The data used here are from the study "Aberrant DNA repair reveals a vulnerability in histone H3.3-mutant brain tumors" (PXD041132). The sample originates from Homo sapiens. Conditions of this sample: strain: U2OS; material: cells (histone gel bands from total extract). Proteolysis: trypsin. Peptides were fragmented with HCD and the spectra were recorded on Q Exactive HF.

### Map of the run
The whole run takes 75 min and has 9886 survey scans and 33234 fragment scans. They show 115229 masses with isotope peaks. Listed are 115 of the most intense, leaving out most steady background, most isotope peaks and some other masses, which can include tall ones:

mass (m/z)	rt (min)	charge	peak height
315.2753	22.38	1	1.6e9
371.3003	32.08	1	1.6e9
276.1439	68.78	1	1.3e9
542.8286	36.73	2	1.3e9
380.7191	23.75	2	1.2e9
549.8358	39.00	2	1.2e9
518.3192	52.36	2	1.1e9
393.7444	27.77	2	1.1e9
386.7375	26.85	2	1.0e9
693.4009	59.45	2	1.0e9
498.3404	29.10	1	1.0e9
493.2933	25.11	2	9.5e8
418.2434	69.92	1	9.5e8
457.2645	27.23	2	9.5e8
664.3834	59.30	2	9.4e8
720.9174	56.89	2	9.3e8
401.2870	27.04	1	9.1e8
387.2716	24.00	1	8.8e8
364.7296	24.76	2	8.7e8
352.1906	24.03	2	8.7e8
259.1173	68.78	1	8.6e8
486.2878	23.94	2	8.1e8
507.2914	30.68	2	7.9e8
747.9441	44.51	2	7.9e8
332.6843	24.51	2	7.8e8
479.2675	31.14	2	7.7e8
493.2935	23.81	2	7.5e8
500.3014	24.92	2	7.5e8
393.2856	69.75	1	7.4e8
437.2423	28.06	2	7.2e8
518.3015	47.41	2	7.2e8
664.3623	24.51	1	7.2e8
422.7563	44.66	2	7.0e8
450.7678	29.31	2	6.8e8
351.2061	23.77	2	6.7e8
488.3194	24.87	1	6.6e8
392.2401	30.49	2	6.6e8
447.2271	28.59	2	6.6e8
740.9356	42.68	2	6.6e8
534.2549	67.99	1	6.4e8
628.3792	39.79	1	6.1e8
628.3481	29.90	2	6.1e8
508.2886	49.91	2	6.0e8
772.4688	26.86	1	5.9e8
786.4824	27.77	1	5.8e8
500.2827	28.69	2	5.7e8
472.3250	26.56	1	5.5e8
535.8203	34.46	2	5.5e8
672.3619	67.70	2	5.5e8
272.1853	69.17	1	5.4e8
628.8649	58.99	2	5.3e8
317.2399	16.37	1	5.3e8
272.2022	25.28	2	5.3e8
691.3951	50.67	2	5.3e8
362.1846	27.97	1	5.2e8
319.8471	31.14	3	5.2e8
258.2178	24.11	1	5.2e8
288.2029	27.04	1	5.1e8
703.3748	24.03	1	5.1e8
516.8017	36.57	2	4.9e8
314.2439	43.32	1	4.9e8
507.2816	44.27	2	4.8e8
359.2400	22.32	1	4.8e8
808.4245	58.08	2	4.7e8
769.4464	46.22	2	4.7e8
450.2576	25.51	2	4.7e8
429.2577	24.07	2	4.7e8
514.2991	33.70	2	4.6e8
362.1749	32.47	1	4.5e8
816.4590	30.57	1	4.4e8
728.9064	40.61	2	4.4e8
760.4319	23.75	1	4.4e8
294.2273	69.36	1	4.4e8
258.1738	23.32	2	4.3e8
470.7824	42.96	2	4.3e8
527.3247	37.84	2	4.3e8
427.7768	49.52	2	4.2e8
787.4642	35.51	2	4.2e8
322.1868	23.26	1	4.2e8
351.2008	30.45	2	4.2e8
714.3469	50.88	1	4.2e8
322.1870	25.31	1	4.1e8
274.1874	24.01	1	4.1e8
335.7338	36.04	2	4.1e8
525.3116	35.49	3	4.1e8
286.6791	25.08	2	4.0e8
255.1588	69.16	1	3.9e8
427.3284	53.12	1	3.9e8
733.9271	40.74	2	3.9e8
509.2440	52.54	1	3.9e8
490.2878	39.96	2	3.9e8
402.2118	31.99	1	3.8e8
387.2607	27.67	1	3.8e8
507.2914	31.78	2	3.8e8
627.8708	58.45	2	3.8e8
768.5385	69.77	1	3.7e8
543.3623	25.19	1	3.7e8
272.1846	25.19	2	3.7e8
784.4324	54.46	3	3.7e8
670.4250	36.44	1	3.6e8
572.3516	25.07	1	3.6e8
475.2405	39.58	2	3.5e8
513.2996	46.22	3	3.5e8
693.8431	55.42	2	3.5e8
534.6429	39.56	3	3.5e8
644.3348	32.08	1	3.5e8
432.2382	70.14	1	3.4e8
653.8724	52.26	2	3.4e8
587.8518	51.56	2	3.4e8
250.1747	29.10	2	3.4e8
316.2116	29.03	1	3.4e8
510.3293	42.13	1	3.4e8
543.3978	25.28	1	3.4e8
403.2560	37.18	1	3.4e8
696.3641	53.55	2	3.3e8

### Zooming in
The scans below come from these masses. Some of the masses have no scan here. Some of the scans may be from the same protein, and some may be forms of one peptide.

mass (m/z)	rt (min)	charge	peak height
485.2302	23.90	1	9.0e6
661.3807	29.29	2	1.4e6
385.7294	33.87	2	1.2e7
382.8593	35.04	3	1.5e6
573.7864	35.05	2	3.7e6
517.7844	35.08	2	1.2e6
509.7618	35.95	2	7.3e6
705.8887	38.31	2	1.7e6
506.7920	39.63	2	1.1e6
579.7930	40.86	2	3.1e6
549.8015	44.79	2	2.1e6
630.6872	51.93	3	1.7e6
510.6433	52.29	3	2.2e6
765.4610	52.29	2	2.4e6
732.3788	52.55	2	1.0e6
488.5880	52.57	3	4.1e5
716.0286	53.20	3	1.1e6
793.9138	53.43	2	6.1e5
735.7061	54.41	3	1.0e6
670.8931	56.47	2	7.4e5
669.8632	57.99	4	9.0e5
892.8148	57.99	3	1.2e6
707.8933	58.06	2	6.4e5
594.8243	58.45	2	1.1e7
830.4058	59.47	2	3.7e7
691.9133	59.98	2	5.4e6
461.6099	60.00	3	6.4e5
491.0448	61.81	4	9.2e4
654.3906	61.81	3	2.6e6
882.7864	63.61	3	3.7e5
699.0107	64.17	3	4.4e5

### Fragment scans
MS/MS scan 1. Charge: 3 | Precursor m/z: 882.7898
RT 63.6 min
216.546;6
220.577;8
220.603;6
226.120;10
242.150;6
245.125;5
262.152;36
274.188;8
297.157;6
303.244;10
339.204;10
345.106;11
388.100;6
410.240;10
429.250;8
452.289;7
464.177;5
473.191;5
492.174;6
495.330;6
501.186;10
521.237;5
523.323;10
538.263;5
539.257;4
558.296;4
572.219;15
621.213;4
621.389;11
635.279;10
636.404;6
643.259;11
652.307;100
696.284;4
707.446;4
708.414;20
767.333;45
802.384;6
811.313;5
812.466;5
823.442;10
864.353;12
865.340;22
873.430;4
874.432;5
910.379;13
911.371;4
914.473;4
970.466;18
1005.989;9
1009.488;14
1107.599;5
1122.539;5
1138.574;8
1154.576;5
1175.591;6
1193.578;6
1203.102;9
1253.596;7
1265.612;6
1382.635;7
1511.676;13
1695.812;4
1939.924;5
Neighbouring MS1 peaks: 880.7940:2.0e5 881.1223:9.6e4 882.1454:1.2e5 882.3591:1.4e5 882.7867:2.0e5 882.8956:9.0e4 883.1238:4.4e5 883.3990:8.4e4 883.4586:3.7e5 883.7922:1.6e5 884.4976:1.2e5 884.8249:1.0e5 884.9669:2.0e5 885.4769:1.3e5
Peptide matches:
#1 APQLLIAPFK[+56.0262]EEDEWDSPHIVR - 85%
Protein: Prolyl 4-hydroxylase subunit alpha-2 (P4HA2, O15460)
Labelled peaks: {"y6": 708.41, "y15 2+": 970.47, "y12": 1511.68, "y5": 621.39, "b5": 523.32, "y7": 823.44, "internal PQL": 339.20, "b4": 410.24, "y16 2+": 1005.99, "y2": 274.19, "internal PFK[+56.0262]": 429.25, "y9": 1138.57, "y10": 1253.60, "y11": 1382.64, "internal PQLL": 452.29, "y19 2+": 1175.59, "a5": 495.33, "b3": 297.16, "b6": 636.40, "y15": 1939.92, "b7": 707.45, "internal PFK[+56.0262]E": 558.30, "y13": 1695.81}

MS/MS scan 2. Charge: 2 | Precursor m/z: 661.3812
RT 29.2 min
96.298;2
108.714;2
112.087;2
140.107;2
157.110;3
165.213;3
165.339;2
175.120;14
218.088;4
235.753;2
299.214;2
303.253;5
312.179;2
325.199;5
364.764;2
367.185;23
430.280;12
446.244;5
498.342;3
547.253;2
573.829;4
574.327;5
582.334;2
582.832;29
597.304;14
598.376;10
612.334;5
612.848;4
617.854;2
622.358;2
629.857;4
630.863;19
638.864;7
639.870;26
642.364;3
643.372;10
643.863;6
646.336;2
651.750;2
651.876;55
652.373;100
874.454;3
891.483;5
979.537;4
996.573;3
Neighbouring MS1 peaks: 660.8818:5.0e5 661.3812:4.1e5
Peptide matches:
#1 APRPTRPDK[+56.0262]AR isolated at M+1 - 40%
Protein: Large ribosomal subunit protein eL15 (RPL15, P61313), if the peptide is right
Labelled peaks: {"p-NH3 2+": 652.37, "p-H2O 2+": 651.88, "y1": 175.12, "y3": 430.28, "y5 M+1": 643.37, "b8 2+": 446.24, "b8": 891.48, "b10 2+ M+1": 574.33, "b3": 325.20, "b10 2+": 573.83, "y8-NH3": 979.54, "y5": 642.36, "y8": 996.57, "b8-NH3": 874.45, "y1-H2O": 157.11, "imm R-NH3": 112.09}

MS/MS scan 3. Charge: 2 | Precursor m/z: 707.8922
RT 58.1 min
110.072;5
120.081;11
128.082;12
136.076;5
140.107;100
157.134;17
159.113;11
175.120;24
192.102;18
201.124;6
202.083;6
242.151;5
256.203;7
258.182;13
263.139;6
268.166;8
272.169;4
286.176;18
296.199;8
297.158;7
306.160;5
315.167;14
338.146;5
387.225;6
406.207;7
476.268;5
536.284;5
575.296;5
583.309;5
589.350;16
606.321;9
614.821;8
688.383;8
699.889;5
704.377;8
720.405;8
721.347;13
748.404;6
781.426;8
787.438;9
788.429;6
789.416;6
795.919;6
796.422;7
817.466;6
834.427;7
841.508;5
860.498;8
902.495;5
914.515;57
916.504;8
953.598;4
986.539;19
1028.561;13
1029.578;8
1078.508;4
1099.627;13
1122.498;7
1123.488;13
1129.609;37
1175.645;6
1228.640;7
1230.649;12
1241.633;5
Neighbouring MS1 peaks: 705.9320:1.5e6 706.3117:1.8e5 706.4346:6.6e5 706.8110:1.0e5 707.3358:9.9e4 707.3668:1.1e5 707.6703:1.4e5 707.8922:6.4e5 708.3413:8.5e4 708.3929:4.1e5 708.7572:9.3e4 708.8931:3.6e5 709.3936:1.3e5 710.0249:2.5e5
Peptide matches:
#1 K[+56.0262]TTNPLDLAVMR - 85%
Protein: Bromodomain adjacent to zinc finger domain protein 2A (BAZ2A, Q9UIF9)
Labelled peaks: {"y8": 914.52, "y10": 1129.61, "y1": 175.12, "b2": 286.18, "a1": 157.13, "y5": 589.35, "a2": 258.18, "y9": 1028.56, "y11": 1230.65, "b2-H2O": 268.17, "y6": 704.38, "b3": 387.23, "y7": 817.47, "y4": 476.27, "y2": 306.16}

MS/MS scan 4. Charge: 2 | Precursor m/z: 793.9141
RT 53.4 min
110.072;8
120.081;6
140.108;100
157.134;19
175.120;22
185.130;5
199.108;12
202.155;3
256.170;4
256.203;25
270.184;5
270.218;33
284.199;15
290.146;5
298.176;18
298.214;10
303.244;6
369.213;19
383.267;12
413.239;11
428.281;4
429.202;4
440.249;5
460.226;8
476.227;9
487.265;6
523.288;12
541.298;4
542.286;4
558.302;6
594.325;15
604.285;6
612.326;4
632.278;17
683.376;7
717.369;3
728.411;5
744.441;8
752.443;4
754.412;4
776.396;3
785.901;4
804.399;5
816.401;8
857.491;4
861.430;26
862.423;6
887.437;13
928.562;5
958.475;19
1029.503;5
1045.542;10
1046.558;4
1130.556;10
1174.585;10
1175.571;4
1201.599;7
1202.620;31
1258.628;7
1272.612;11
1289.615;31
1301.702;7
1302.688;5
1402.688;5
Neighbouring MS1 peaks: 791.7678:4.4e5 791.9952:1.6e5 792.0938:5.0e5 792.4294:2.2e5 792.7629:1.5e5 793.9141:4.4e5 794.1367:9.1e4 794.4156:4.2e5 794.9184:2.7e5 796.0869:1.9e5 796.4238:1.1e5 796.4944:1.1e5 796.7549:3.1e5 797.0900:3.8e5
Peptide matches:
#1 K[+56.0262]LDEK[+56.0262]GSLQWDR - 80%
#2 [+56.0262]-KLDEK[+56.0262]GSLQWDR - 10%
Protein: 5'-nucleotidase domain-containing protein 2 (NT5DC2, Q9H857)
Labelled peaks (best match): {"a2": 270.22, "y10": 1289.62, "y7": 861.43, "y1": 175.12, "a1": 157.13, "b3": 413.24, "y8": 1045.54, "b2": 298.21, "y9": 1174.59, "y3": 476.23, "y4": 604.29, "y11": 1402.69, "y6": 804.40, "y2": 290.15, "internal DEK[+56.0262]": 429.20, "b4": 542.29, "y5": 717.37}

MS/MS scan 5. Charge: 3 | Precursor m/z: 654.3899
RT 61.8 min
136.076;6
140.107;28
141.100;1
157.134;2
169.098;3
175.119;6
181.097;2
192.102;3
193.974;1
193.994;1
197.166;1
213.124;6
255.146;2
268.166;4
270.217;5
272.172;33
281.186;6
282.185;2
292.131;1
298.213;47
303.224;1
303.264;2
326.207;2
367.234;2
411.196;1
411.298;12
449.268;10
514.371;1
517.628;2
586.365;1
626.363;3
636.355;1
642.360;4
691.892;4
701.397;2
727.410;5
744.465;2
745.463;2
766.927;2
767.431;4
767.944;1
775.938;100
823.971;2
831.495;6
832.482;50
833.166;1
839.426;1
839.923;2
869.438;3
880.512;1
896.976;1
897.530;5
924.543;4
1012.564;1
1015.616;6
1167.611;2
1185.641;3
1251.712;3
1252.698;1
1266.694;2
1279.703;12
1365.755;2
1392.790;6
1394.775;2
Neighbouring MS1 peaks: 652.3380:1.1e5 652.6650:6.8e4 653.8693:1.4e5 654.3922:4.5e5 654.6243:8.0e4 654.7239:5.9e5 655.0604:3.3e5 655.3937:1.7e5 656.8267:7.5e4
Peptide matches:
#1 LK[+56.0262]LPAVVTADLRLNEPR - 90%
Protein: Electron transfer flavoprotein subunit beta (ETFB, P38117)
Labelled peaks: {"y14 2+": 775.94, "y15 2+": 832.48, "b2": 298.21, "y2": 272.17, "b3": 411.30, "y7 2+": 449.27, "b2-NH3": 281.19, "y1": 175.12, "y13 2+": 727.41, "a2": 270.22, "y7": 897.53, "y12 2+": 691.89, "y16 2+": 924.54, "y11 2+": 642.36, "internal PAV": 268.17, "internal PA": 169.10, "y10-NH3": 1167.61, "y2-NH3": 255.15, "y14 3+": 517.63, "internal PAVV": 367.23, "y15-NH3 2+": 823.97, "y12-NH3": 1365.76, "y11-NH3": 1266.69, "y14-H2O 2+": 766.93, "y8": 1012.56}

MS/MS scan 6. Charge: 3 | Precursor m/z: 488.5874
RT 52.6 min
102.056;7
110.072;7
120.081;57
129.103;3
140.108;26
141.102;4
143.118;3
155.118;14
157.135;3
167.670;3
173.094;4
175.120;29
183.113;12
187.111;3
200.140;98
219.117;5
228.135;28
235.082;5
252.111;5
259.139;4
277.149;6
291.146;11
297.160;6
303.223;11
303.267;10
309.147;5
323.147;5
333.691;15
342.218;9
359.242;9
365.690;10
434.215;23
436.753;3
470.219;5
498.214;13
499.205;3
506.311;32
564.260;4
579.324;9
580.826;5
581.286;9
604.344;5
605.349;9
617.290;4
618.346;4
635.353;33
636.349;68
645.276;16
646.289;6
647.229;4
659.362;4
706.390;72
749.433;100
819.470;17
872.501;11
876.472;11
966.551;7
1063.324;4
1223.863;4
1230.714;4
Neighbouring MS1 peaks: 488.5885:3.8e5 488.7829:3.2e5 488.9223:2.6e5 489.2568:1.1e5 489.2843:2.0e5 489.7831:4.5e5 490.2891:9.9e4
Peptide matches:
#1 M[+15.9949]VNHFIAEFK[+56.0262]R - 90%
Protein: Heat shock cognate 71 kDa protein (HSPA8, P11142)
Labelled peaks: {"y5": 706.39, "imm F": 120.08, "y4": 635.35, "y3": 506.31, "y1": 175.12, "b4-CH4SO": 434.22, "y6": 819.47, "b4": 498.21, "b2-CH4SO": 183.11, "y2-NH3": 342.22, "y2": 359.24, "b5-CH4SO": 581.29, "y7": 966.55, "imm H": 110.07, "imm E": 102.06, "b3-CH4SO": 297.16, "a2": 219.12, "a4": 470.22, "b5 2+": 323.15}

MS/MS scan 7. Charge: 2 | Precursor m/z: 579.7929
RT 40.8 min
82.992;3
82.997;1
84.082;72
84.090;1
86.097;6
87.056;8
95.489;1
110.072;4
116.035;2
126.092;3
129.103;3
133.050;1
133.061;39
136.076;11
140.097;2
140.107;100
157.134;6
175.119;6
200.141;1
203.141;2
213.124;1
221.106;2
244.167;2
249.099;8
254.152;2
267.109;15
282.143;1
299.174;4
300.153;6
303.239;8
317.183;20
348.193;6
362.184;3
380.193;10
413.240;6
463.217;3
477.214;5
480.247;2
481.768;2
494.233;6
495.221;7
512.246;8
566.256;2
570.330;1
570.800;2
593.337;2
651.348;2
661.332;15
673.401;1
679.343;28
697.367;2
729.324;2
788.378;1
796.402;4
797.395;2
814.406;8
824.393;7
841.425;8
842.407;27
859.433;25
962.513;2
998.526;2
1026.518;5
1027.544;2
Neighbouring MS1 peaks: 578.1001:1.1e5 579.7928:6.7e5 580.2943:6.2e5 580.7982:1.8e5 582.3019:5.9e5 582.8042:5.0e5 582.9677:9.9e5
Peptide matches:
#1 EHIDK[+56.0262]YK[+56.0262]N - 90%
Protein: Medium-chain specific acyl-CoA dehydrogenase, mitochondrial (ACADM, P11310)
Labelled peaks: {"y1": 133.06, "b5": 679.34, "b6": 842.41, "y2": 317.18, "b5-H2O": 661.33, "b2": 267.11, "imm Y": 136.08, "b3": 380.19, "b2-H2O": 249.10, "imm N": 87.06, "a6": 814.41, "b4": 495.22, "b6-H2O": 824.39, "y2-NH3": 300.15, "imm L/I": 86.10, "internal K[+56.0262]Y": 348.19, "internal IDK[+56.0262]": 413.24, "b7": 1026.52, "b4-H2O": 477.21, "imm H": 110.07, "y2-H2O": 299.17, "b3-H2O": 362.18, "y3-NH3": 463.22, "a5": 651.35, "a7": 998.53, "y3": 480.25, "y1-NH3": 116.04}

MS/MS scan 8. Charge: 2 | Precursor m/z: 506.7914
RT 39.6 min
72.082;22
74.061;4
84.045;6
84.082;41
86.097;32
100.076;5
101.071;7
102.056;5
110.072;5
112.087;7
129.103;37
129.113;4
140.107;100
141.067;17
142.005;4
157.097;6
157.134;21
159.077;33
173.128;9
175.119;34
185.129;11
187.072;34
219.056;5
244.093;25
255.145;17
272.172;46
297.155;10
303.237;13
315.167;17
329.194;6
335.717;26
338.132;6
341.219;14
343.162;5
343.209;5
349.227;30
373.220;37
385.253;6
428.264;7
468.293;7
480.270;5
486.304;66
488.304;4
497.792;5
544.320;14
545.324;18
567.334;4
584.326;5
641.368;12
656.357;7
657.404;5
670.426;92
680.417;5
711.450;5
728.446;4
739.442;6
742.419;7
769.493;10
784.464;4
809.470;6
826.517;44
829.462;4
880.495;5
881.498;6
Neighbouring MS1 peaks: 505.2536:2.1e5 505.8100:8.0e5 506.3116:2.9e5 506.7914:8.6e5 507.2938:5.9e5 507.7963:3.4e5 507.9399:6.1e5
Peptide matches:
#1 GEGVK[+56.0262]LTPR - 90%
Protein: Prolyl 4-hydroxylase subunit alpha-2 (P4HA2, O15460)
Labelled peaks: {"y5": 670.43, "y4": 486.30, "y2": 272.17, "y7": 826.52, "y3": 373.22, "internal GV-CO": 129.10, "y1": 175.12, "b2": 187.07, "a2": 159.08, "imm L/I": 86.10, "y5 2+": 335.72, "b3": 244.09, "imm V": 72.08, "a4": 315.17, "y2-NH3": 255.15, "internal GVK[+56.0262]": 341.22, "y6": 769.49, "y4-H2O": 468.29, "imm R-NH3": 112.09, "imm E-H2O": 84.05, "internal GV": 157.10, "y6 2+": 385.25, "b4": 343.16, "imm E": 102.06, "p-H2O 2+": 497.79, "imm T": 74.06, "imm R": 129.11}

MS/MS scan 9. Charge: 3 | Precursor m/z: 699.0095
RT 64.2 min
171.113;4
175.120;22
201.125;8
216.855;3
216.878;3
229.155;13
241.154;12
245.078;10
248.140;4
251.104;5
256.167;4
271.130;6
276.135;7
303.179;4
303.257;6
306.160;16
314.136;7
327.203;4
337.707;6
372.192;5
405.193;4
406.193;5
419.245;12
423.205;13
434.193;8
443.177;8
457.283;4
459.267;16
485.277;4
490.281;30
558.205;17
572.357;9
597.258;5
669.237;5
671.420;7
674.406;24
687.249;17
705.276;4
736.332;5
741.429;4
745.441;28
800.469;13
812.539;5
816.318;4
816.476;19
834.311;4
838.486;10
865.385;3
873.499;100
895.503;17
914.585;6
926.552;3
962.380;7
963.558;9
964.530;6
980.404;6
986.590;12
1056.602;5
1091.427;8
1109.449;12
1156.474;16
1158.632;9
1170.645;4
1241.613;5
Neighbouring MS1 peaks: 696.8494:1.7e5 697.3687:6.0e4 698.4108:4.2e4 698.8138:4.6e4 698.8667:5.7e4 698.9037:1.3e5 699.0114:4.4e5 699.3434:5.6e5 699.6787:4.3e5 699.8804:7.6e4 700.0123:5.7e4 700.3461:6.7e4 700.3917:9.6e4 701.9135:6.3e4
Peptide matches:
#1 QFFPTDEDEIGAAK[+56.0262]ALMR - 90%
Protein: Prolyl 4-hydroxylase subunit alpha-2 (P4HA2, O15460)
Labelled peaks: {"y8": 873.50, "y4": 490.28, "y6": 745.44, "y5": 674.41, "y1": 175.12, "y7": 816.48, "internal PTDEDE": 687.25, "internal PTDED": 558.21, "y2": 306.16, "b3": 423.21, "y3": 419.25, "y9": 986.59, "b9": 1109.45, "internal DE": 245.08, "b9-H2O": 1091.43, "internal PTDE": 443.18, "b2": 276.14, "internal PTD": 314.14, "y5 2+": 337.71, "b8": 980.40, "b6": 736.33, "internal AK[+56.0262]": 256.17, "internal IG": 171.11, "a2": 248.14, "b3-H2O": 405.19, "y9-NH3 2+": 485.28, "internal AAK[+56.0262]": 327.20, "b7": 865.39}

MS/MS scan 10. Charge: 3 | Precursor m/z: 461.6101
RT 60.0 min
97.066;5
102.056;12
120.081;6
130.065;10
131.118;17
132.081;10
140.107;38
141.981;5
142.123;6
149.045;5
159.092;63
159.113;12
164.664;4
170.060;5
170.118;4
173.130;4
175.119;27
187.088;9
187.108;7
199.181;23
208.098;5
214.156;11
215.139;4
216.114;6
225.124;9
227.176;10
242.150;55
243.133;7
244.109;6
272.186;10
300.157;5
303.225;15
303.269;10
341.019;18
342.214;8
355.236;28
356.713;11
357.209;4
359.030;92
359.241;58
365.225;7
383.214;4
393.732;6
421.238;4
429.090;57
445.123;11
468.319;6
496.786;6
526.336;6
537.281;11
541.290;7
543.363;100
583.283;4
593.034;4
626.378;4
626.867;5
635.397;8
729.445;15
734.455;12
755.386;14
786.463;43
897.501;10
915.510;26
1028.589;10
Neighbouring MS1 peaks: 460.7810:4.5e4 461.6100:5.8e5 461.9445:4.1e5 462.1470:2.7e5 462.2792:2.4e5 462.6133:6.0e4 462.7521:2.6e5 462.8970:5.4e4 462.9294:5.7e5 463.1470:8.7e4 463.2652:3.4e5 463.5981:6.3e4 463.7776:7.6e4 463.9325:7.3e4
Peptide matches:
#1 IQILEGWK[+56.0262]K[+56.0262]R - 90%
Protein: NAD(P)H dehydrogenase [quinone] 1 (NQO1, P15559)
Labelled peaks: {"y3": 543.36, "imm W": 159.09, "y2": 359.24, "b2": 242.15, "y5": 786.46, "b3": 355.24, "y1": 175.12, "y6": 915.51, "internal IL-CO": 199.18, "y4": 729.45, "imm E": 102.06, "a2": 214.16, "y4-NH3 2+": 356.71, "internal IL": 227.18, "y3 2+": 272.19, "y7": 1028.59, "y6-H2O": 897.50, "b2-NH3": 225.12, "y2-NH3": 342.21, "y4 2+": 365.23, "internal LE": 243.13, "internal GW": 244.11, "y3-NH3": 526.34, "internal GW-CO": 216.11, "b4": 468.32, "y5 2+": 393.73, "internal LEG": 300.16, "internal LE-CO": 215.14}

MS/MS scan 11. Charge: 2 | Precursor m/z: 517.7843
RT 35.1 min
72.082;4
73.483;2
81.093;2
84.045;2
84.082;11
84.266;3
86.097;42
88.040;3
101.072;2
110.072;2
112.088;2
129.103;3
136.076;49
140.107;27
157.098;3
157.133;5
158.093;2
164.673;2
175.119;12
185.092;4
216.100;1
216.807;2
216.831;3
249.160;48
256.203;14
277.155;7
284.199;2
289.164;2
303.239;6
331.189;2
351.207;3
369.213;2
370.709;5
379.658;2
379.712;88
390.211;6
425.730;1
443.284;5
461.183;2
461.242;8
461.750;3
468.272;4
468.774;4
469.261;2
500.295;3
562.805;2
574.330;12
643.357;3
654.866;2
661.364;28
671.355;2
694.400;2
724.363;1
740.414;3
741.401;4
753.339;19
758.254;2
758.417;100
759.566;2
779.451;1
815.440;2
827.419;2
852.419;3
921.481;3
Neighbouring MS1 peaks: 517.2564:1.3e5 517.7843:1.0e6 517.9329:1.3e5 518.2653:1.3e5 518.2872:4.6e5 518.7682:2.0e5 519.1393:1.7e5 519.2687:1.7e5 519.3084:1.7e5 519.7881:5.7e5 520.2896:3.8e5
Peptide matches:
#1 IYPSK[+56.0262]TNR - 85%
Protein: WAS/WASL-interacting protein family member 2 (WIPF2, Q8TF74)
Labelled peaks: {"y6": 758.42, "y6 2+": 379.71, "imm Y": 136.08, "a2": 249.16, "imm L/I": 86.10, "y5": 661.36, "y4": 574.33, "y1": 175.12, "b4": 461.24, "b2": 277.16, "y3": 390.21, "y6-H2O 2+": 370.71, "internal PS": 185.09, "y6-H2O": 740.41, "y5-H2O": 643.36, "internal PS-CO": 157.10, "y7": 921.48, "imm R-NH3": 112.09, "y2": 289.16, "y1-NH3": 158.09, "internal PSK[+56.0262]": 369.21, "y5 2+": 331.19, "internal TN": 216.10}

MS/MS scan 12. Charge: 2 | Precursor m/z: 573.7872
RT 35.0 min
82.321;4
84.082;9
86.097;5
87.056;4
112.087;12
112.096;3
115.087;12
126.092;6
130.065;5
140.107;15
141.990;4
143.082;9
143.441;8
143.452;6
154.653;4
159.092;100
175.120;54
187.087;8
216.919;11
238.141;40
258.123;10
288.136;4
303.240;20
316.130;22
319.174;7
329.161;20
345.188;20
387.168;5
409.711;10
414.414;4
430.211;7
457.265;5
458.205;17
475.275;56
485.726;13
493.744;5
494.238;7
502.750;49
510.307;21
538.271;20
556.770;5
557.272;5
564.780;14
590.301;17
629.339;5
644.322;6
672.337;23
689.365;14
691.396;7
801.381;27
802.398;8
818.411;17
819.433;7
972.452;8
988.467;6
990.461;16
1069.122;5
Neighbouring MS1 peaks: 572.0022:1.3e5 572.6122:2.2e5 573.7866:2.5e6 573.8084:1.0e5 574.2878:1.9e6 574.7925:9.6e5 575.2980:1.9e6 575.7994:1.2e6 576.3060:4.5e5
Peptide matches:
#1 AAWEVDSGRR - 99%
Protein: Medium-chain specific acyl-CoA dehydrogenase, mitochondrial (ACADM, P11310)
Labelled peaks: {"imm W": 159.09, "y4": 475.28, "y1": 175.12, "y8 2+": 502.75, "y7-NH3": 801.38, "y6-NH3": 672.34, "internal WE": 316.13, "b3": 329.16, "y9 2+": 538.27, "y6 2+": 345.19, "y5": 590.30, "b4": 458.21, "y7": 818.41, "y6": 689.37, "p-H2O 2+": 564.78, "a2": 115.09, "imm R-NH3": 112.09, "internal AW": 258.12, "y7 2+": 409.71, "b2": 143.08, "b9": 972.45, "a4": 430.21, "y8-NH3 2+": 494.24, "b5": 557.27, "internal AWE": 387.17, "y8-H2O 2+": 493.74, "y4-H2O": 457.27, "internal WE-CO": 288.14}

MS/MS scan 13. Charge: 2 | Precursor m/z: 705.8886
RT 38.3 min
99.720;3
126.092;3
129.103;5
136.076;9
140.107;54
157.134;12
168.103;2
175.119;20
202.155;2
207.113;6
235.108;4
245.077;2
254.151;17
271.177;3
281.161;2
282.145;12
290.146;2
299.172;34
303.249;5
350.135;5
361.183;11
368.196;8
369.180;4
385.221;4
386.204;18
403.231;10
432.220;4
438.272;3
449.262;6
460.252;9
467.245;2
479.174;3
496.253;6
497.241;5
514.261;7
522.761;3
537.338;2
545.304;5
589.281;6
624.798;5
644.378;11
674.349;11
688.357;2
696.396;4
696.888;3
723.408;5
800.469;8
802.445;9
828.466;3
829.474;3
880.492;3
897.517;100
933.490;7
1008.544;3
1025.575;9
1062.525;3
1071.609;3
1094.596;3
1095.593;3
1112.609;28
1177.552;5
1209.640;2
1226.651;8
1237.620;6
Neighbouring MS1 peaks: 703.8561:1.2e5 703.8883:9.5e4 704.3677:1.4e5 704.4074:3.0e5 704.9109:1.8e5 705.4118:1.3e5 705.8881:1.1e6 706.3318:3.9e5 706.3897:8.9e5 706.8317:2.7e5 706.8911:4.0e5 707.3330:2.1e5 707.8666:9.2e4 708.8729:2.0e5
Peptide matches:
#1 K[+56.0262]NSQPGVK[+56.0262]VADR - 80%
#2 [+56.0262]-KNSQPGVK[+56.0262]VADR - 10%
Protein: RNA-binding protein 34 (RBM34, P42696)
Labelled peaks (best match): {"y8": 897.52, "b2": 299.17, "y10": 1112.61, "y1": 175.12, "b3": 386.20, "internal PGV": 254.15, "b2-NH3": 282.15, "a1": 157.13, "y5": 644.38, "y3": 361.18, "y4": 460.25, "y9": 1025.58, "y7": 800.47, "y11": 1226.65, "b3-H2O": 368.20, "b4": 514.26, "b4-H2O": 496.25, "y8 2+": 449.26, "b4-NH3": 497.24, "b3-NH3": 369.18, "y8-NH3": 880.49, "y9-NH3": 1008.54, "internal PGVK[+56.0262]": 438.27, "y10-H2O M+1": 1095.59, "p-H2O 2+": 696.89, "y10-H2O": 1094.60, "a2": 271.18, "y2": 290.15, "internal PGVK[+56.0262]V": 537.34, "b2-H2O": 281.16}

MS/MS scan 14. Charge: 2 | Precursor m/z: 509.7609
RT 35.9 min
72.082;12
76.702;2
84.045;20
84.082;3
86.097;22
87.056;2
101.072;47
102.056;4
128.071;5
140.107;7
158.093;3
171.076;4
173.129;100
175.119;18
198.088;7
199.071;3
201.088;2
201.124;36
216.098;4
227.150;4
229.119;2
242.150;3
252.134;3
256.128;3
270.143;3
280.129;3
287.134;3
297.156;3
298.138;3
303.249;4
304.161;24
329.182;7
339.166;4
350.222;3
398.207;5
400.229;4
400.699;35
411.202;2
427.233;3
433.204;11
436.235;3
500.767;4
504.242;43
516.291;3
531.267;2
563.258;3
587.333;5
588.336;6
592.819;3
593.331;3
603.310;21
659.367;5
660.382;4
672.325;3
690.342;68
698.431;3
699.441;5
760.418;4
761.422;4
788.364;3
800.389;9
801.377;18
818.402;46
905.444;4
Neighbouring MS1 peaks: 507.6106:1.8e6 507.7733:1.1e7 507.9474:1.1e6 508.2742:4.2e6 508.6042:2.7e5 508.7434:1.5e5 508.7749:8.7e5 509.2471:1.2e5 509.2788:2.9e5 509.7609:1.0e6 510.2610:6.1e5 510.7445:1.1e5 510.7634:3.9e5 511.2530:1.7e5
Peptide matches:
#1 SLQSVAEER - 99%
Protein: Large ribosomal subunit protein eL15 (RPL15, P61313)
Labelled peaks: {"a2": 173.13, "y6": 690.34, "imm Q": 101.07, "y7": 818.40, "y4": 504.24, "b2": 201.12, "y7-H2O 2+": 400.70, "y2": 304.16, "imm L/I": 86.10, "y5": 603.31, "imm E-H2O": 84.05, "y1": 175.12, "y7-NH3": 801.38, "imm V": 72.08, "y3": 433.20, "y7-H2O": 800.39, "internal QS-H2O": 198.09, "b3": 329.18, "b4-H2O": 398.21, "imm E": 102.06, "internal QS": 216.10, "internal LQ": 242.15, "y2-NH3": 287.13, "y6-H2O": 672.33, "y1-NH3": 158.09, "internal AE": 201.09}

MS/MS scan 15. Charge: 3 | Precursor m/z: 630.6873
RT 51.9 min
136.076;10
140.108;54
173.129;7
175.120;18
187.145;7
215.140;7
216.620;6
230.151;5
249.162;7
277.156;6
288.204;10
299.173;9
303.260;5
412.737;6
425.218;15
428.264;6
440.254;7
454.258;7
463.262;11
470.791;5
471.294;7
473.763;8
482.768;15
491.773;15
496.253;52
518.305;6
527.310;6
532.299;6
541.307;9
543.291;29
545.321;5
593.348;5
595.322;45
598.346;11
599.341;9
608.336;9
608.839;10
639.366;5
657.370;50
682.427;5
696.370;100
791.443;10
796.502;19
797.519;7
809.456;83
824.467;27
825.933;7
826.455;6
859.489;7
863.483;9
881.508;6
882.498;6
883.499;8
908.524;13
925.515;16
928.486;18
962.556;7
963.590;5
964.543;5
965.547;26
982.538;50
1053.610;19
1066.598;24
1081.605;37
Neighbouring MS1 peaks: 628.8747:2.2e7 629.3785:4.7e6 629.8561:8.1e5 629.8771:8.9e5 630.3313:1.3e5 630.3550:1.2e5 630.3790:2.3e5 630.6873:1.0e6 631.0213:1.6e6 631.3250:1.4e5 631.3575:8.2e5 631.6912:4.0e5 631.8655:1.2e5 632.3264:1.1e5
Peptide matches:
#1 ATVRDPK[+56.0262]TGVLTVASYR - 90%
Protein: Prolyl 4-hydroxylase subunit alpha-2 (P4HA2, O15460)
Labelled peaks: {"y6": 696.37, "y7": 809.46, "y4": 496.25, "b9": 982.54, "y5": 595.32, "b10": 1081.61, "b5": 543.29, "b7": 824.47, "y9": 965.55, "y10": 1066.60, "a10": 1053.61, "y1": 175.12, "b8": 925.52, "b9 2+": 491.77, "b9-H2O 2+": 482.77, "y3": 425.22, "y8": 908.52, "b8 2+": 463.26, "y7-H2O": 791.44, "imm Y": 136.08, "b10 2+": 541.31, "b8-H2O 2+": 454.26, "internal LT": 215.14, "internal PK[+56.0262]TG": 440.25, "y15 2+": 859.49, "internal LT-CO": 187.15, "b7 2+": 412.74, "b10-H2O 2+": 532.30, "b4": 428.26, "b12-H2O 2+": 639.37}

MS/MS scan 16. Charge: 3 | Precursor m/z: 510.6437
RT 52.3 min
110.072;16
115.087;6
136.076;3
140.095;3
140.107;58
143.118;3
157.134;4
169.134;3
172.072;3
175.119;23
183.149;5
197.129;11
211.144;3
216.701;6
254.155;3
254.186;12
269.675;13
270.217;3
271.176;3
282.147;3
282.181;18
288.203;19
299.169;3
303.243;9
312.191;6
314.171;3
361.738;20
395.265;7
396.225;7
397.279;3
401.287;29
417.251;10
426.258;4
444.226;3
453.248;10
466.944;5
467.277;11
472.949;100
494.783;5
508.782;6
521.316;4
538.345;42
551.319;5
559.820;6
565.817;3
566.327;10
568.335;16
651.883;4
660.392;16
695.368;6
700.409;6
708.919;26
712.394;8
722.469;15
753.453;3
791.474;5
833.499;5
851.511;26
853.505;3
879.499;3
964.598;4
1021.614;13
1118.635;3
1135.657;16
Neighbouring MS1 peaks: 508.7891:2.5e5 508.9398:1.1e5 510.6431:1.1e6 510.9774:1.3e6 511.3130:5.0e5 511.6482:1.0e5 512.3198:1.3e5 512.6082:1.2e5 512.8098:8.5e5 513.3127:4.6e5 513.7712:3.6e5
Peptide matches:
#1 IPK[+56.0262]NGIEK[+56.0262]HLLR - 90%
Protein: Asparagine synthetase [glutamine-hydrolyzing] (ASNS, P08243)
Labelled peaks: {"y11 3+": 472.95, "y4": 538.35, "y3": 401.29, "y6": 851.51, "y11 2+": 708.92, "y1": 175.12, "y5 2+": 361.74, "y2": 288.20, "internal PK[+56.0262]": 282.18, "imm H": 110.07, "y9 2+": 568.34, "y10 2+": 660.39, "y9": 1135.66, "y5": 722.47, "y4 2+": 269.68, "y8": 1021.61, "internal PK[+56.0262]-CO": 254.19, "internal PK[+56.0262]NG": 453.25, "b5": 566.33, "y6-H2O 2+": 417.25, "b3": 395.27, "internal PK[+56.0262]N": 396.23, "y11-NH3 2+": 700.41, "y9-NH3 2+": 559.82, "internal PK[+56.0262]NGIE": 695.37, "y6-H2O": 833.50, "a2": 183.15, "y10-NH3 2+": 651.88, "y4-NH3": 521.32, "y6 2+": 426.26, "y7": 964.60, "internal NG": 172.07, "y9-NH3": 1118.64, "internal EK[+56.0262]": 314.17, "internal K[+56.0262]N": 299.17, "b2": 211.14, "y2-NH3": 271.18}

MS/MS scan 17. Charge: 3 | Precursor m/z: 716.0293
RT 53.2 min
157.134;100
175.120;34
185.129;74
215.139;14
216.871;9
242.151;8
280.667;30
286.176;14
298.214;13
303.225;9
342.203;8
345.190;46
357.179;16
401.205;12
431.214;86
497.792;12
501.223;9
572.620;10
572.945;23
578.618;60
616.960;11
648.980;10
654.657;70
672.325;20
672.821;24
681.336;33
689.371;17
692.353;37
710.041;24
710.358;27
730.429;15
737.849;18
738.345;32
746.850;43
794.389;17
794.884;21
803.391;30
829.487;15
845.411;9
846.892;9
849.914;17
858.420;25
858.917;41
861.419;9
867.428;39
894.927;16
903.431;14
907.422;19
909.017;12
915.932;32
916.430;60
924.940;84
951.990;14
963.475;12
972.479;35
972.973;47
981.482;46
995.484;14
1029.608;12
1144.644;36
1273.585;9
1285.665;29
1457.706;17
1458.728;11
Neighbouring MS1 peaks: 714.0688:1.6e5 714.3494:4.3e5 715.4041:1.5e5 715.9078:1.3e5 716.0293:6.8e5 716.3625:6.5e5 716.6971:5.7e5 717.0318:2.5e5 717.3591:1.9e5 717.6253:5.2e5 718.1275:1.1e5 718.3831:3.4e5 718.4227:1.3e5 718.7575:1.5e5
Peptide matches:
#1 ALLDQLMGTARDGDETRQR - 99%
Protein: Putative RNA-binding protein Luc7-like 1 (LUC7L, Q9NQ29)
Labelled peaks: {"a2": 157.13, "y7 2+": 431.21, "y16 2+": 924.94, "b2": 185.13, "y17 3+": 654.66, "y16-NH3 2+": 916.43, "y17-NH3 2+": 972.97, "y5 2+": 345.19, "y17 2+": 981.48, "y13 2+": 746.85, "y15-NH3 2+": 858.92, "y15 2+": 867.43, "y18 3+": 692.35, "y17-H2O 2+": 972.48, "y1": 175.12, "y12 2+": 681.34, "y13-NH3 2+": 738.35, "y16-H2O 2+": 915.93, "y4 2+": 280.67, "y14 2+": 803.39, "b12": 1285.67, "p-NH3 3+": 710.36, "y15-H2O 2+": 858.42, "y12-NH3 2+": 672.82, "y14-NH3 2+": 794.88, "y12-H2O 2+": 672.33, "y13-H2O 2+": 737.85, "b14": 1457.71, "y5": 689.37, "y14-H2O 2+": 794.39, "internal LDQ": 357.18, "b3": 298.21, "y16 3+": 616.96, "y7": 861.42, "internal LLD": 342.20, "internal QL": 242.15}

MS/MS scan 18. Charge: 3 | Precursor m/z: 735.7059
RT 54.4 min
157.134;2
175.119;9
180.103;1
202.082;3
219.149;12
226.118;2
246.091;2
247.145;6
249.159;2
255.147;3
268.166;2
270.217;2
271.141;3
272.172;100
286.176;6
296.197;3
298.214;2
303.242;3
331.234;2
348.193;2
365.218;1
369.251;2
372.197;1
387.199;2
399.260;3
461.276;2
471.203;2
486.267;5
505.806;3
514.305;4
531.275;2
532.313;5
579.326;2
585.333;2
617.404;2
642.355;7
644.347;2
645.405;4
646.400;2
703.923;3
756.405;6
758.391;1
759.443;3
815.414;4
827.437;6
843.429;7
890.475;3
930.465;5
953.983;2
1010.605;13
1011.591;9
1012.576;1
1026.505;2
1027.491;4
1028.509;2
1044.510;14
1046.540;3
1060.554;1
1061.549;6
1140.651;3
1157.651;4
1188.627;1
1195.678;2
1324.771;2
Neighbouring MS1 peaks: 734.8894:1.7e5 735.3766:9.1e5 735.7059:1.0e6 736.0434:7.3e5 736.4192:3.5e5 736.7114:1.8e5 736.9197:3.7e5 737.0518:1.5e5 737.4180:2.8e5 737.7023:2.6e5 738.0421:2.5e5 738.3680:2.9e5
Peptide matches:
#1 FVTK[+56.0262]INMN[+0.9840]GVNSSNGVVDPR - 50%
#2 FVTK[+56.0262]INMNGVNSSNGVVDPR isolated at M+1 - 35%
Protein: Ubiquitin-conjugating enzyme E2 variant 1 (UBE2V1, Q13404)
Labelled peaks (best match): {"y2": 272.17, "y10": 1044.51, "a2": 219.15, "y1": 175.12, "y6": 642.36, "y8": 843.43, "b2": 247.15, "internal TK[+56.0262]": 286.18, "y7": 756.41, "y9": 930.47, "y4": 486.27, "b4": 532.31, "b5": 645.41, "y10-NH3": 1027.49, "b4-H2O": 514.31, "internal TK[+56.0262]I": 399.26, "b7": 890.48, "internal NS": 202.08, "internal GVN": 271.14, "b6": 759.44, "y2-NH3": 255.15, "y3": 387.20, "y10-H2O": 1026.51, "internal NM": 246.09, "internal TK[+56.0262]-H2O": 268.17, "y5": 585.33, "internal K[+56.0262]I": 298.21, "b3": 348.19, "a5": 617.40, "internal K[+56.0262]I-CO": 270.22}

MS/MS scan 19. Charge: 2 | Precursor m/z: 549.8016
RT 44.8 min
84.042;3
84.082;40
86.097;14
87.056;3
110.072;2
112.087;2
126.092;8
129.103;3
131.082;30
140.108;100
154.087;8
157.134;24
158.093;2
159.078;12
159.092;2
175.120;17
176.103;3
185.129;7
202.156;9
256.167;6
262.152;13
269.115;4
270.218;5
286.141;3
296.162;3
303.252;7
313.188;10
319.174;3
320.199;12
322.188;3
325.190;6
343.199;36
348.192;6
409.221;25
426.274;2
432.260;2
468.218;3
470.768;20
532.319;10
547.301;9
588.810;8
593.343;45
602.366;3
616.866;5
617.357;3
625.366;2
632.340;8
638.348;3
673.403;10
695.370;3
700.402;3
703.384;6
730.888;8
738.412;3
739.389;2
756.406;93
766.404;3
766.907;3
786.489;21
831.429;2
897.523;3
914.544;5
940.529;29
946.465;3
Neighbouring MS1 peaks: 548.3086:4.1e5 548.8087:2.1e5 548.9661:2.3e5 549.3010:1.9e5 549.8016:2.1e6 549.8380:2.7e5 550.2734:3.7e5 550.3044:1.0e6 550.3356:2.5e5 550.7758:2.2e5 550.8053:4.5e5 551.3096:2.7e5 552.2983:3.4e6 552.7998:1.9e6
Peptide matches:
#1 SAK[+56.0262]YK[+56.0262]FSR - 90%
Protein: Putative RNA-binding protein Luc7-like 1 (LUC7L, Q9NQ29)
Labelled peaks: {"y5": 756.41, "y4": 593.34, "b3": 343.20, "a2": 131.08, "y6": 940.53, "y3": 409.22, "y6 2+": 470.77, "y1": 175.12, "y2": 262.15, "internal K[+56.0262]Y-CO": 320.20, "b2": 159.08, "internal K[+56.0262]YK[+56.0262]": 532.32, "b3-H2O": 325.19, "internal K[+56.0262]Y": 348.19, "internal AK[+56.0262]": 256.17, "imm R-NH3": 112.09, "y1-NH3": 158.09}

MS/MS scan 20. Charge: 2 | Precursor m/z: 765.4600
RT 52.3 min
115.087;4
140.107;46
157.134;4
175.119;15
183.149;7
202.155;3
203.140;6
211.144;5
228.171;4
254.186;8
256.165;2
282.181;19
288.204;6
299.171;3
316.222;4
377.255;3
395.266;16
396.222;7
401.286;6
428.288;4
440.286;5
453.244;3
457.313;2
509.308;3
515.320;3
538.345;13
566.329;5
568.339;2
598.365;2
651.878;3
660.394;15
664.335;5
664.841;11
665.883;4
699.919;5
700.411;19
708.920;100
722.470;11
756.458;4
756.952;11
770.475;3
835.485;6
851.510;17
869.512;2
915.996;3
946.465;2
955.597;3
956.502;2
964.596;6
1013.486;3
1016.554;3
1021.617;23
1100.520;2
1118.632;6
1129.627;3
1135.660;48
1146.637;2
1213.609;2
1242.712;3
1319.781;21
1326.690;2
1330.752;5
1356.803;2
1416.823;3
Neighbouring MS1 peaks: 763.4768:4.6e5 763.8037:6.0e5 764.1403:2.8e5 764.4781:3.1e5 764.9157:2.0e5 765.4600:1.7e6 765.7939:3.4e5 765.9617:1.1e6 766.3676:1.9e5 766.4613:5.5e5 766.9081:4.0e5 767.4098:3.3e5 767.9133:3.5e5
Same neutral mass as scan 16, at another charge and at about the same time. Shared peaks include scan 16's y5, y6, y7, y8, y9, y9 2+, y10 2+ and y11 2+.
Peptide matches:
#1 IPK[+56.0262]NGIEK[+56.0262]HLLR - 90%
Protein: Asparagine synthetase [glutamine-hydrolyzing] (ASNS, P08243)
Labelled peaks: {"y11 2+": 708.92, "y9": 1135.66, "y8": 1021.62, "y10": 1319.78, "y11-NH3 2+": 700.41, "internal PK[+56.0262]": 282.18, "y6": 851.51, "b3": 395.27, "y1": 175.12, "y10 2+": 660.39, "y4": 538.35, "y5": 722.47, "p-NH3 2+": 756.95, "internal PK[+56.0262]-CO": 254.19, "a2": 183.15, "b7-NH3 2+": 396.22, "y7": 964.60, "y2": 288.20, "y3": 401.29, "y9-NH3": 1118.63, "b5": 566.33, "b2": 211.14, "y11-H2O 2+": 699.92, "p-H2O 2+": 756.46, "internal PK[+56.0262]NG": 453.24, "b9": 1129.63, "y10-NH3 2+": 651.88, "y11": 1416.82, "b10": 1242.71, "internal K[+56.0262]N": 299.17, "b4": 509.31, "b3-H2O": 377.26, "y9 2+": 568.34}

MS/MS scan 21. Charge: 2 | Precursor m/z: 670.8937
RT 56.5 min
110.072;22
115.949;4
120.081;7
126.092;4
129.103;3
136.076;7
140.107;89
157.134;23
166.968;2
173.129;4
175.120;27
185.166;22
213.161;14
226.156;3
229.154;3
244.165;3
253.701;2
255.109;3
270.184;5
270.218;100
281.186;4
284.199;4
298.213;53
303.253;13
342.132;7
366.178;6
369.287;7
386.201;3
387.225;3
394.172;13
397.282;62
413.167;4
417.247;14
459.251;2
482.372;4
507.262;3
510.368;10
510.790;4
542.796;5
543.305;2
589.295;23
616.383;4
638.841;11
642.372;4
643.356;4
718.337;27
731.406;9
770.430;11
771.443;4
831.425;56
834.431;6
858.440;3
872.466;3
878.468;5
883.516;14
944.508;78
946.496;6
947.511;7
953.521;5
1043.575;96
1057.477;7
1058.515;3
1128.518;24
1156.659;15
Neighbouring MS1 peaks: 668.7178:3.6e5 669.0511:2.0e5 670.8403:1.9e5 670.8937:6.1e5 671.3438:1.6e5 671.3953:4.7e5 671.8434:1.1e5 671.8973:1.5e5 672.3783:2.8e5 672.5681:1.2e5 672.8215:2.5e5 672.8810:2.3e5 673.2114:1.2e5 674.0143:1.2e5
Peptide matches:
#1 K[+56.0262]LVIIEGDLER - 90%
Protein: Isoform 2 of Tropomyosin alpha-3 chain (TPM3, P06753-2) (or a close relative)
Labelled peaks: {"a2": 270.22, "y9": 1043.58, "y8": 944.51, "b3": 397.28, "y7": 831.43, "b2": 298.21, "y6": 718.34, "y1": 175.12, "a1": 157.13, "y5": 589.30, "internal LV-CO": 185.17, "y10": 1156.66, "y3": 417.25, "internal LV": 213.16, "b4": 510.37, "a3": 369.29, "a4": 482.37, "b2-NH3": 281.19}

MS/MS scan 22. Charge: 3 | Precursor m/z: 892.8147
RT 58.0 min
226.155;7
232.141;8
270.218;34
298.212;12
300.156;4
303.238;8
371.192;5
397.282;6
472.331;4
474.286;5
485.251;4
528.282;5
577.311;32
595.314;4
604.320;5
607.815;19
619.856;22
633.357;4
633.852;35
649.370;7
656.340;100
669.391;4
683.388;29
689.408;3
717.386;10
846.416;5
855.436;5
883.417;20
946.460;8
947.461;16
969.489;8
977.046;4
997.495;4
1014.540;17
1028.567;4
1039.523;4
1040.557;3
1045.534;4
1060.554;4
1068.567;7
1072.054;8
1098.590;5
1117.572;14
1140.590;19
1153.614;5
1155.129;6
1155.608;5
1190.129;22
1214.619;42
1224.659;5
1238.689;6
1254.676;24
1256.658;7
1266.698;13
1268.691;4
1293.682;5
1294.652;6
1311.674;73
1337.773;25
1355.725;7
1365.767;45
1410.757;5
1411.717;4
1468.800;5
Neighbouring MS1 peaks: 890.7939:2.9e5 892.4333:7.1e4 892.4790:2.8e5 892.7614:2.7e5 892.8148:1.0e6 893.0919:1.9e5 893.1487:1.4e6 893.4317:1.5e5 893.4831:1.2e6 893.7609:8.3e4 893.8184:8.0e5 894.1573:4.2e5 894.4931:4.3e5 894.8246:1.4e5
Peptide matches:
#1 K[+56.0262]IVHDYRQGIVPPGLTENELWR - 85%
Protein: Sideroflexin-1 (SFXN1, Q9H9B4)
Labelled peaks: {"y11 2+": 656.34, "y11": 1311.67, "b11": 1365.77, "y10": 1214.62, "b10 2+": 633.85, "a2": 270.22, "b9 2+": 577.31, "b11 2+": 683.39, "a11": 1337.77, "y20 2+": 1190.13, "y19 2+": 1140.59, "y10 2+": 607.82, "y17 2+": 1014.54, "y7": 947.46, "y9": 1117.57, "b10": 1266.70, "b2": 298.21, "y18 2+": 1072.05, "b5": 649.37, "y11-NH3": 1294.65, "b3": 397.28, "y6": 846.42, "b9": 1153.61, "y3": 474.29, "internal PPGLTE": 595.31, "y8": 1060.55}

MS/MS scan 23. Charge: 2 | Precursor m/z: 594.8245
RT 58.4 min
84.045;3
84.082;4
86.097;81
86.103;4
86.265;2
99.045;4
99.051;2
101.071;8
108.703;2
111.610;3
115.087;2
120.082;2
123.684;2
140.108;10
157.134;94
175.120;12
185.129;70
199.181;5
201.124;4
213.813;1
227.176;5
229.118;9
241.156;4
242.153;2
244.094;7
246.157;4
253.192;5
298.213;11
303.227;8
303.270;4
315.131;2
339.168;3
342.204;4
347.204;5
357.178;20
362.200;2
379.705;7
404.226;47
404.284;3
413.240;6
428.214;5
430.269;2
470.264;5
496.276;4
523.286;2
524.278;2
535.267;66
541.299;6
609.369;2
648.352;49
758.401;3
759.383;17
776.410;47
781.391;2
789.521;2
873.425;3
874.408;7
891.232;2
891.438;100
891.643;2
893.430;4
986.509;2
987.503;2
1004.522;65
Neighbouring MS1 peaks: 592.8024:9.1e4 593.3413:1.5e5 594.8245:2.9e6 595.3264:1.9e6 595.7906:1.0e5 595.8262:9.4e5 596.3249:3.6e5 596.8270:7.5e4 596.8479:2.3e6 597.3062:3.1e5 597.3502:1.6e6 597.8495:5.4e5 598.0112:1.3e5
Relative to scan 17, the neutral mass is about 957.43 Da lighter. Recurring here: scan 17's b2, b3 and y1.
Peptide matches:
#1 ALLDQLMGTAR - 99%
Protein: Putative RNA-binding protein Luc7-like 1 (LUC7L, Q9NQ29)
Labelled peaks: {"y8": 891.44, "a2": 157.13, "imm L/I": 86.10, "b2": 185.13, "y5": 535.27, "y9": 1004.52, "y6": 648.35, "y7": 776.41, "y4": 404.23, "internal LDQ": 357.18, "y7-NH3": 759.38, "y1": 175.12, "b3": 298.21, "internal LD": 229.12, "imm Q": 101.07, "y8-NH3": 874.41, "y7-H2O 2+": 379.71, "internal DQ": 244.09, "b4": 413.24, "b5": 541.30, "internal LL-CO": 199.18, "internal LLDQ": 470.26, "y3": 347.20, "internal LL": 227.18, "internal LLD": 342.20, "internal LD-CO": 201.12, "y2": 246.16, "imm Q-NH3": 84.05, "y7-H2O": 758.40, "y8-H2O": 873.43, "y9-NH3": 987.50, "y9-H2O": 986.51, "b5-H2O": 523.29, "b5-NH3": 524.28}

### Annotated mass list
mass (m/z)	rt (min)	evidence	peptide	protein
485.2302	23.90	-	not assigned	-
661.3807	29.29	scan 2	APRPTRPDK[+56.0262]AR isolated at M+1 (only a guess)	RPL15, if the peptide is right
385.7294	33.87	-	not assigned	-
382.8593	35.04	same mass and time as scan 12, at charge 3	AAWEVDSGRR	ACADM
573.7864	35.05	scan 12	AAWEVDSGRR	ACADM
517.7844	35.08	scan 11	IYPSK[+56.0262]TNR	WIPF2
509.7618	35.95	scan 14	SLQSVAEER	RPL15
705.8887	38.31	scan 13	K[+56.0262]NSQPGVK[+56.0262]VADR (site uncertain)	RBM34
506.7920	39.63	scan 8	GEGVK[+56.0262]LTPR	P4HA2
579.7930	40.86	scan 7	EHIDK[+56.0262]YK[+56.0262]N	ACADM
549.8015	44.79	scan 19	SAK[+56.0262]YK[+56.0262]FSR	LUC7L
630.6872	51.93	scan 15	ATVRDPK[+56.0262]TGVLTVASYR	P4HA2
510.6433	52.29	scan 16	IPK[+56.0262]NGIEK[+56.0262]HLLR	ASNS
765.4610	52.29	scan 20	IPK[+56.0262]NGIEK[+56.0262]HLLR	ASNS
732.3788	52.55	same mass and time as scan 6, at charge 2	M[+15.9949]VNHFIAEFK[+56.0262]R	HSPA8
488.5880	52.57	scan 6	M[+15.9949]VNHFIAEFK[+56.0262]R	HSPA8
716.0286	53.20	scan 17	ALLDQLMGTARDGDETRQR	LUC7L
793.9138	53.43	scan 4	K[+56.0262]LDEK[+56.0262]GSLQWDR (site uncertain)	NT5DC2
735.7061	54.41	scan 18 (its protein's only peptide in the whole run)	FVTK[+56.0262]INMN[+0.9840]GVNSSNGVVDPR (uncertain)	UBE2V1 (rests on one peptide)
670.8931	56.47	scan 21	K[+56.0262]LVIIEGDLER	TPM3 (or a close relative)
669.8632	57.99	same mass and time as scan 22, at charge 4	K[+56.0262]IVHDYRQGIVPPGLTENELWR	SFXN1
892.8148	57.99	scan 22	K[+56.0262]IVHDYRQGIVPPGLTENELWR	SFXN1
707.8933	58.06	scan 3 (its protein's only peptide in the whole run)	K[+56.0262]TTNPLDLAVMR	BAZ2A (rests on one peptide)
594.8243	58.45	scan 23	ALLDQLMGTAR	LUC7L
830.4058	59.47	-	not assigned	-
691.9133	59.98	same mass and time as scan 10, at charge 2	IQILEGWK[+56.0262]K[+56.0262]R	NQO1
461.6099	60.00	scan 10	IQILEGWK[+56.0262]K[+56.0262]R	NQO1
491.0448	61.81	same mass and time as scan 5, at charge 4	LK[+56.0262]LPAVVTADLRLNEPR	ETFB
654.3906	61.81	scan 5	LK[+56.0262]LPAVVTADLRLNEPR	ETFB
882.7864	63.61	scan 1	APQLLIAPFK[+56.0262]EEDEWDSPHIVR	P4HA2
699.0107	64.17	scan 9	QFFPTDEDEIGAAK[+56.0262]ALMR	P4HA2

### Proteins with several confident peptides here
- Scans 1, 8, 9 and 15: 4 peptides of Prolyl 4-hydroxylase subunit alpha-2 (P4HA2, O15460). These scans cover residues 121-138, 296-304, 319-340 and 364-380 of its 535 residues.
- Scans 7 and 12: 2 peptides of Medium-chain specific acyl-CoA dehydrogenase, mitochondrial (ACADM, P11310). These scans cover residues 340-349 and 414-421 of its 421 residues.
- Scans 17, 19 and 23: 3 peptides of Putative RNA-binding protein Luc7-like 1 (LUC7L, Q9NQ29). These scans cover residues 9-27 and 321-328 of its 371 residues.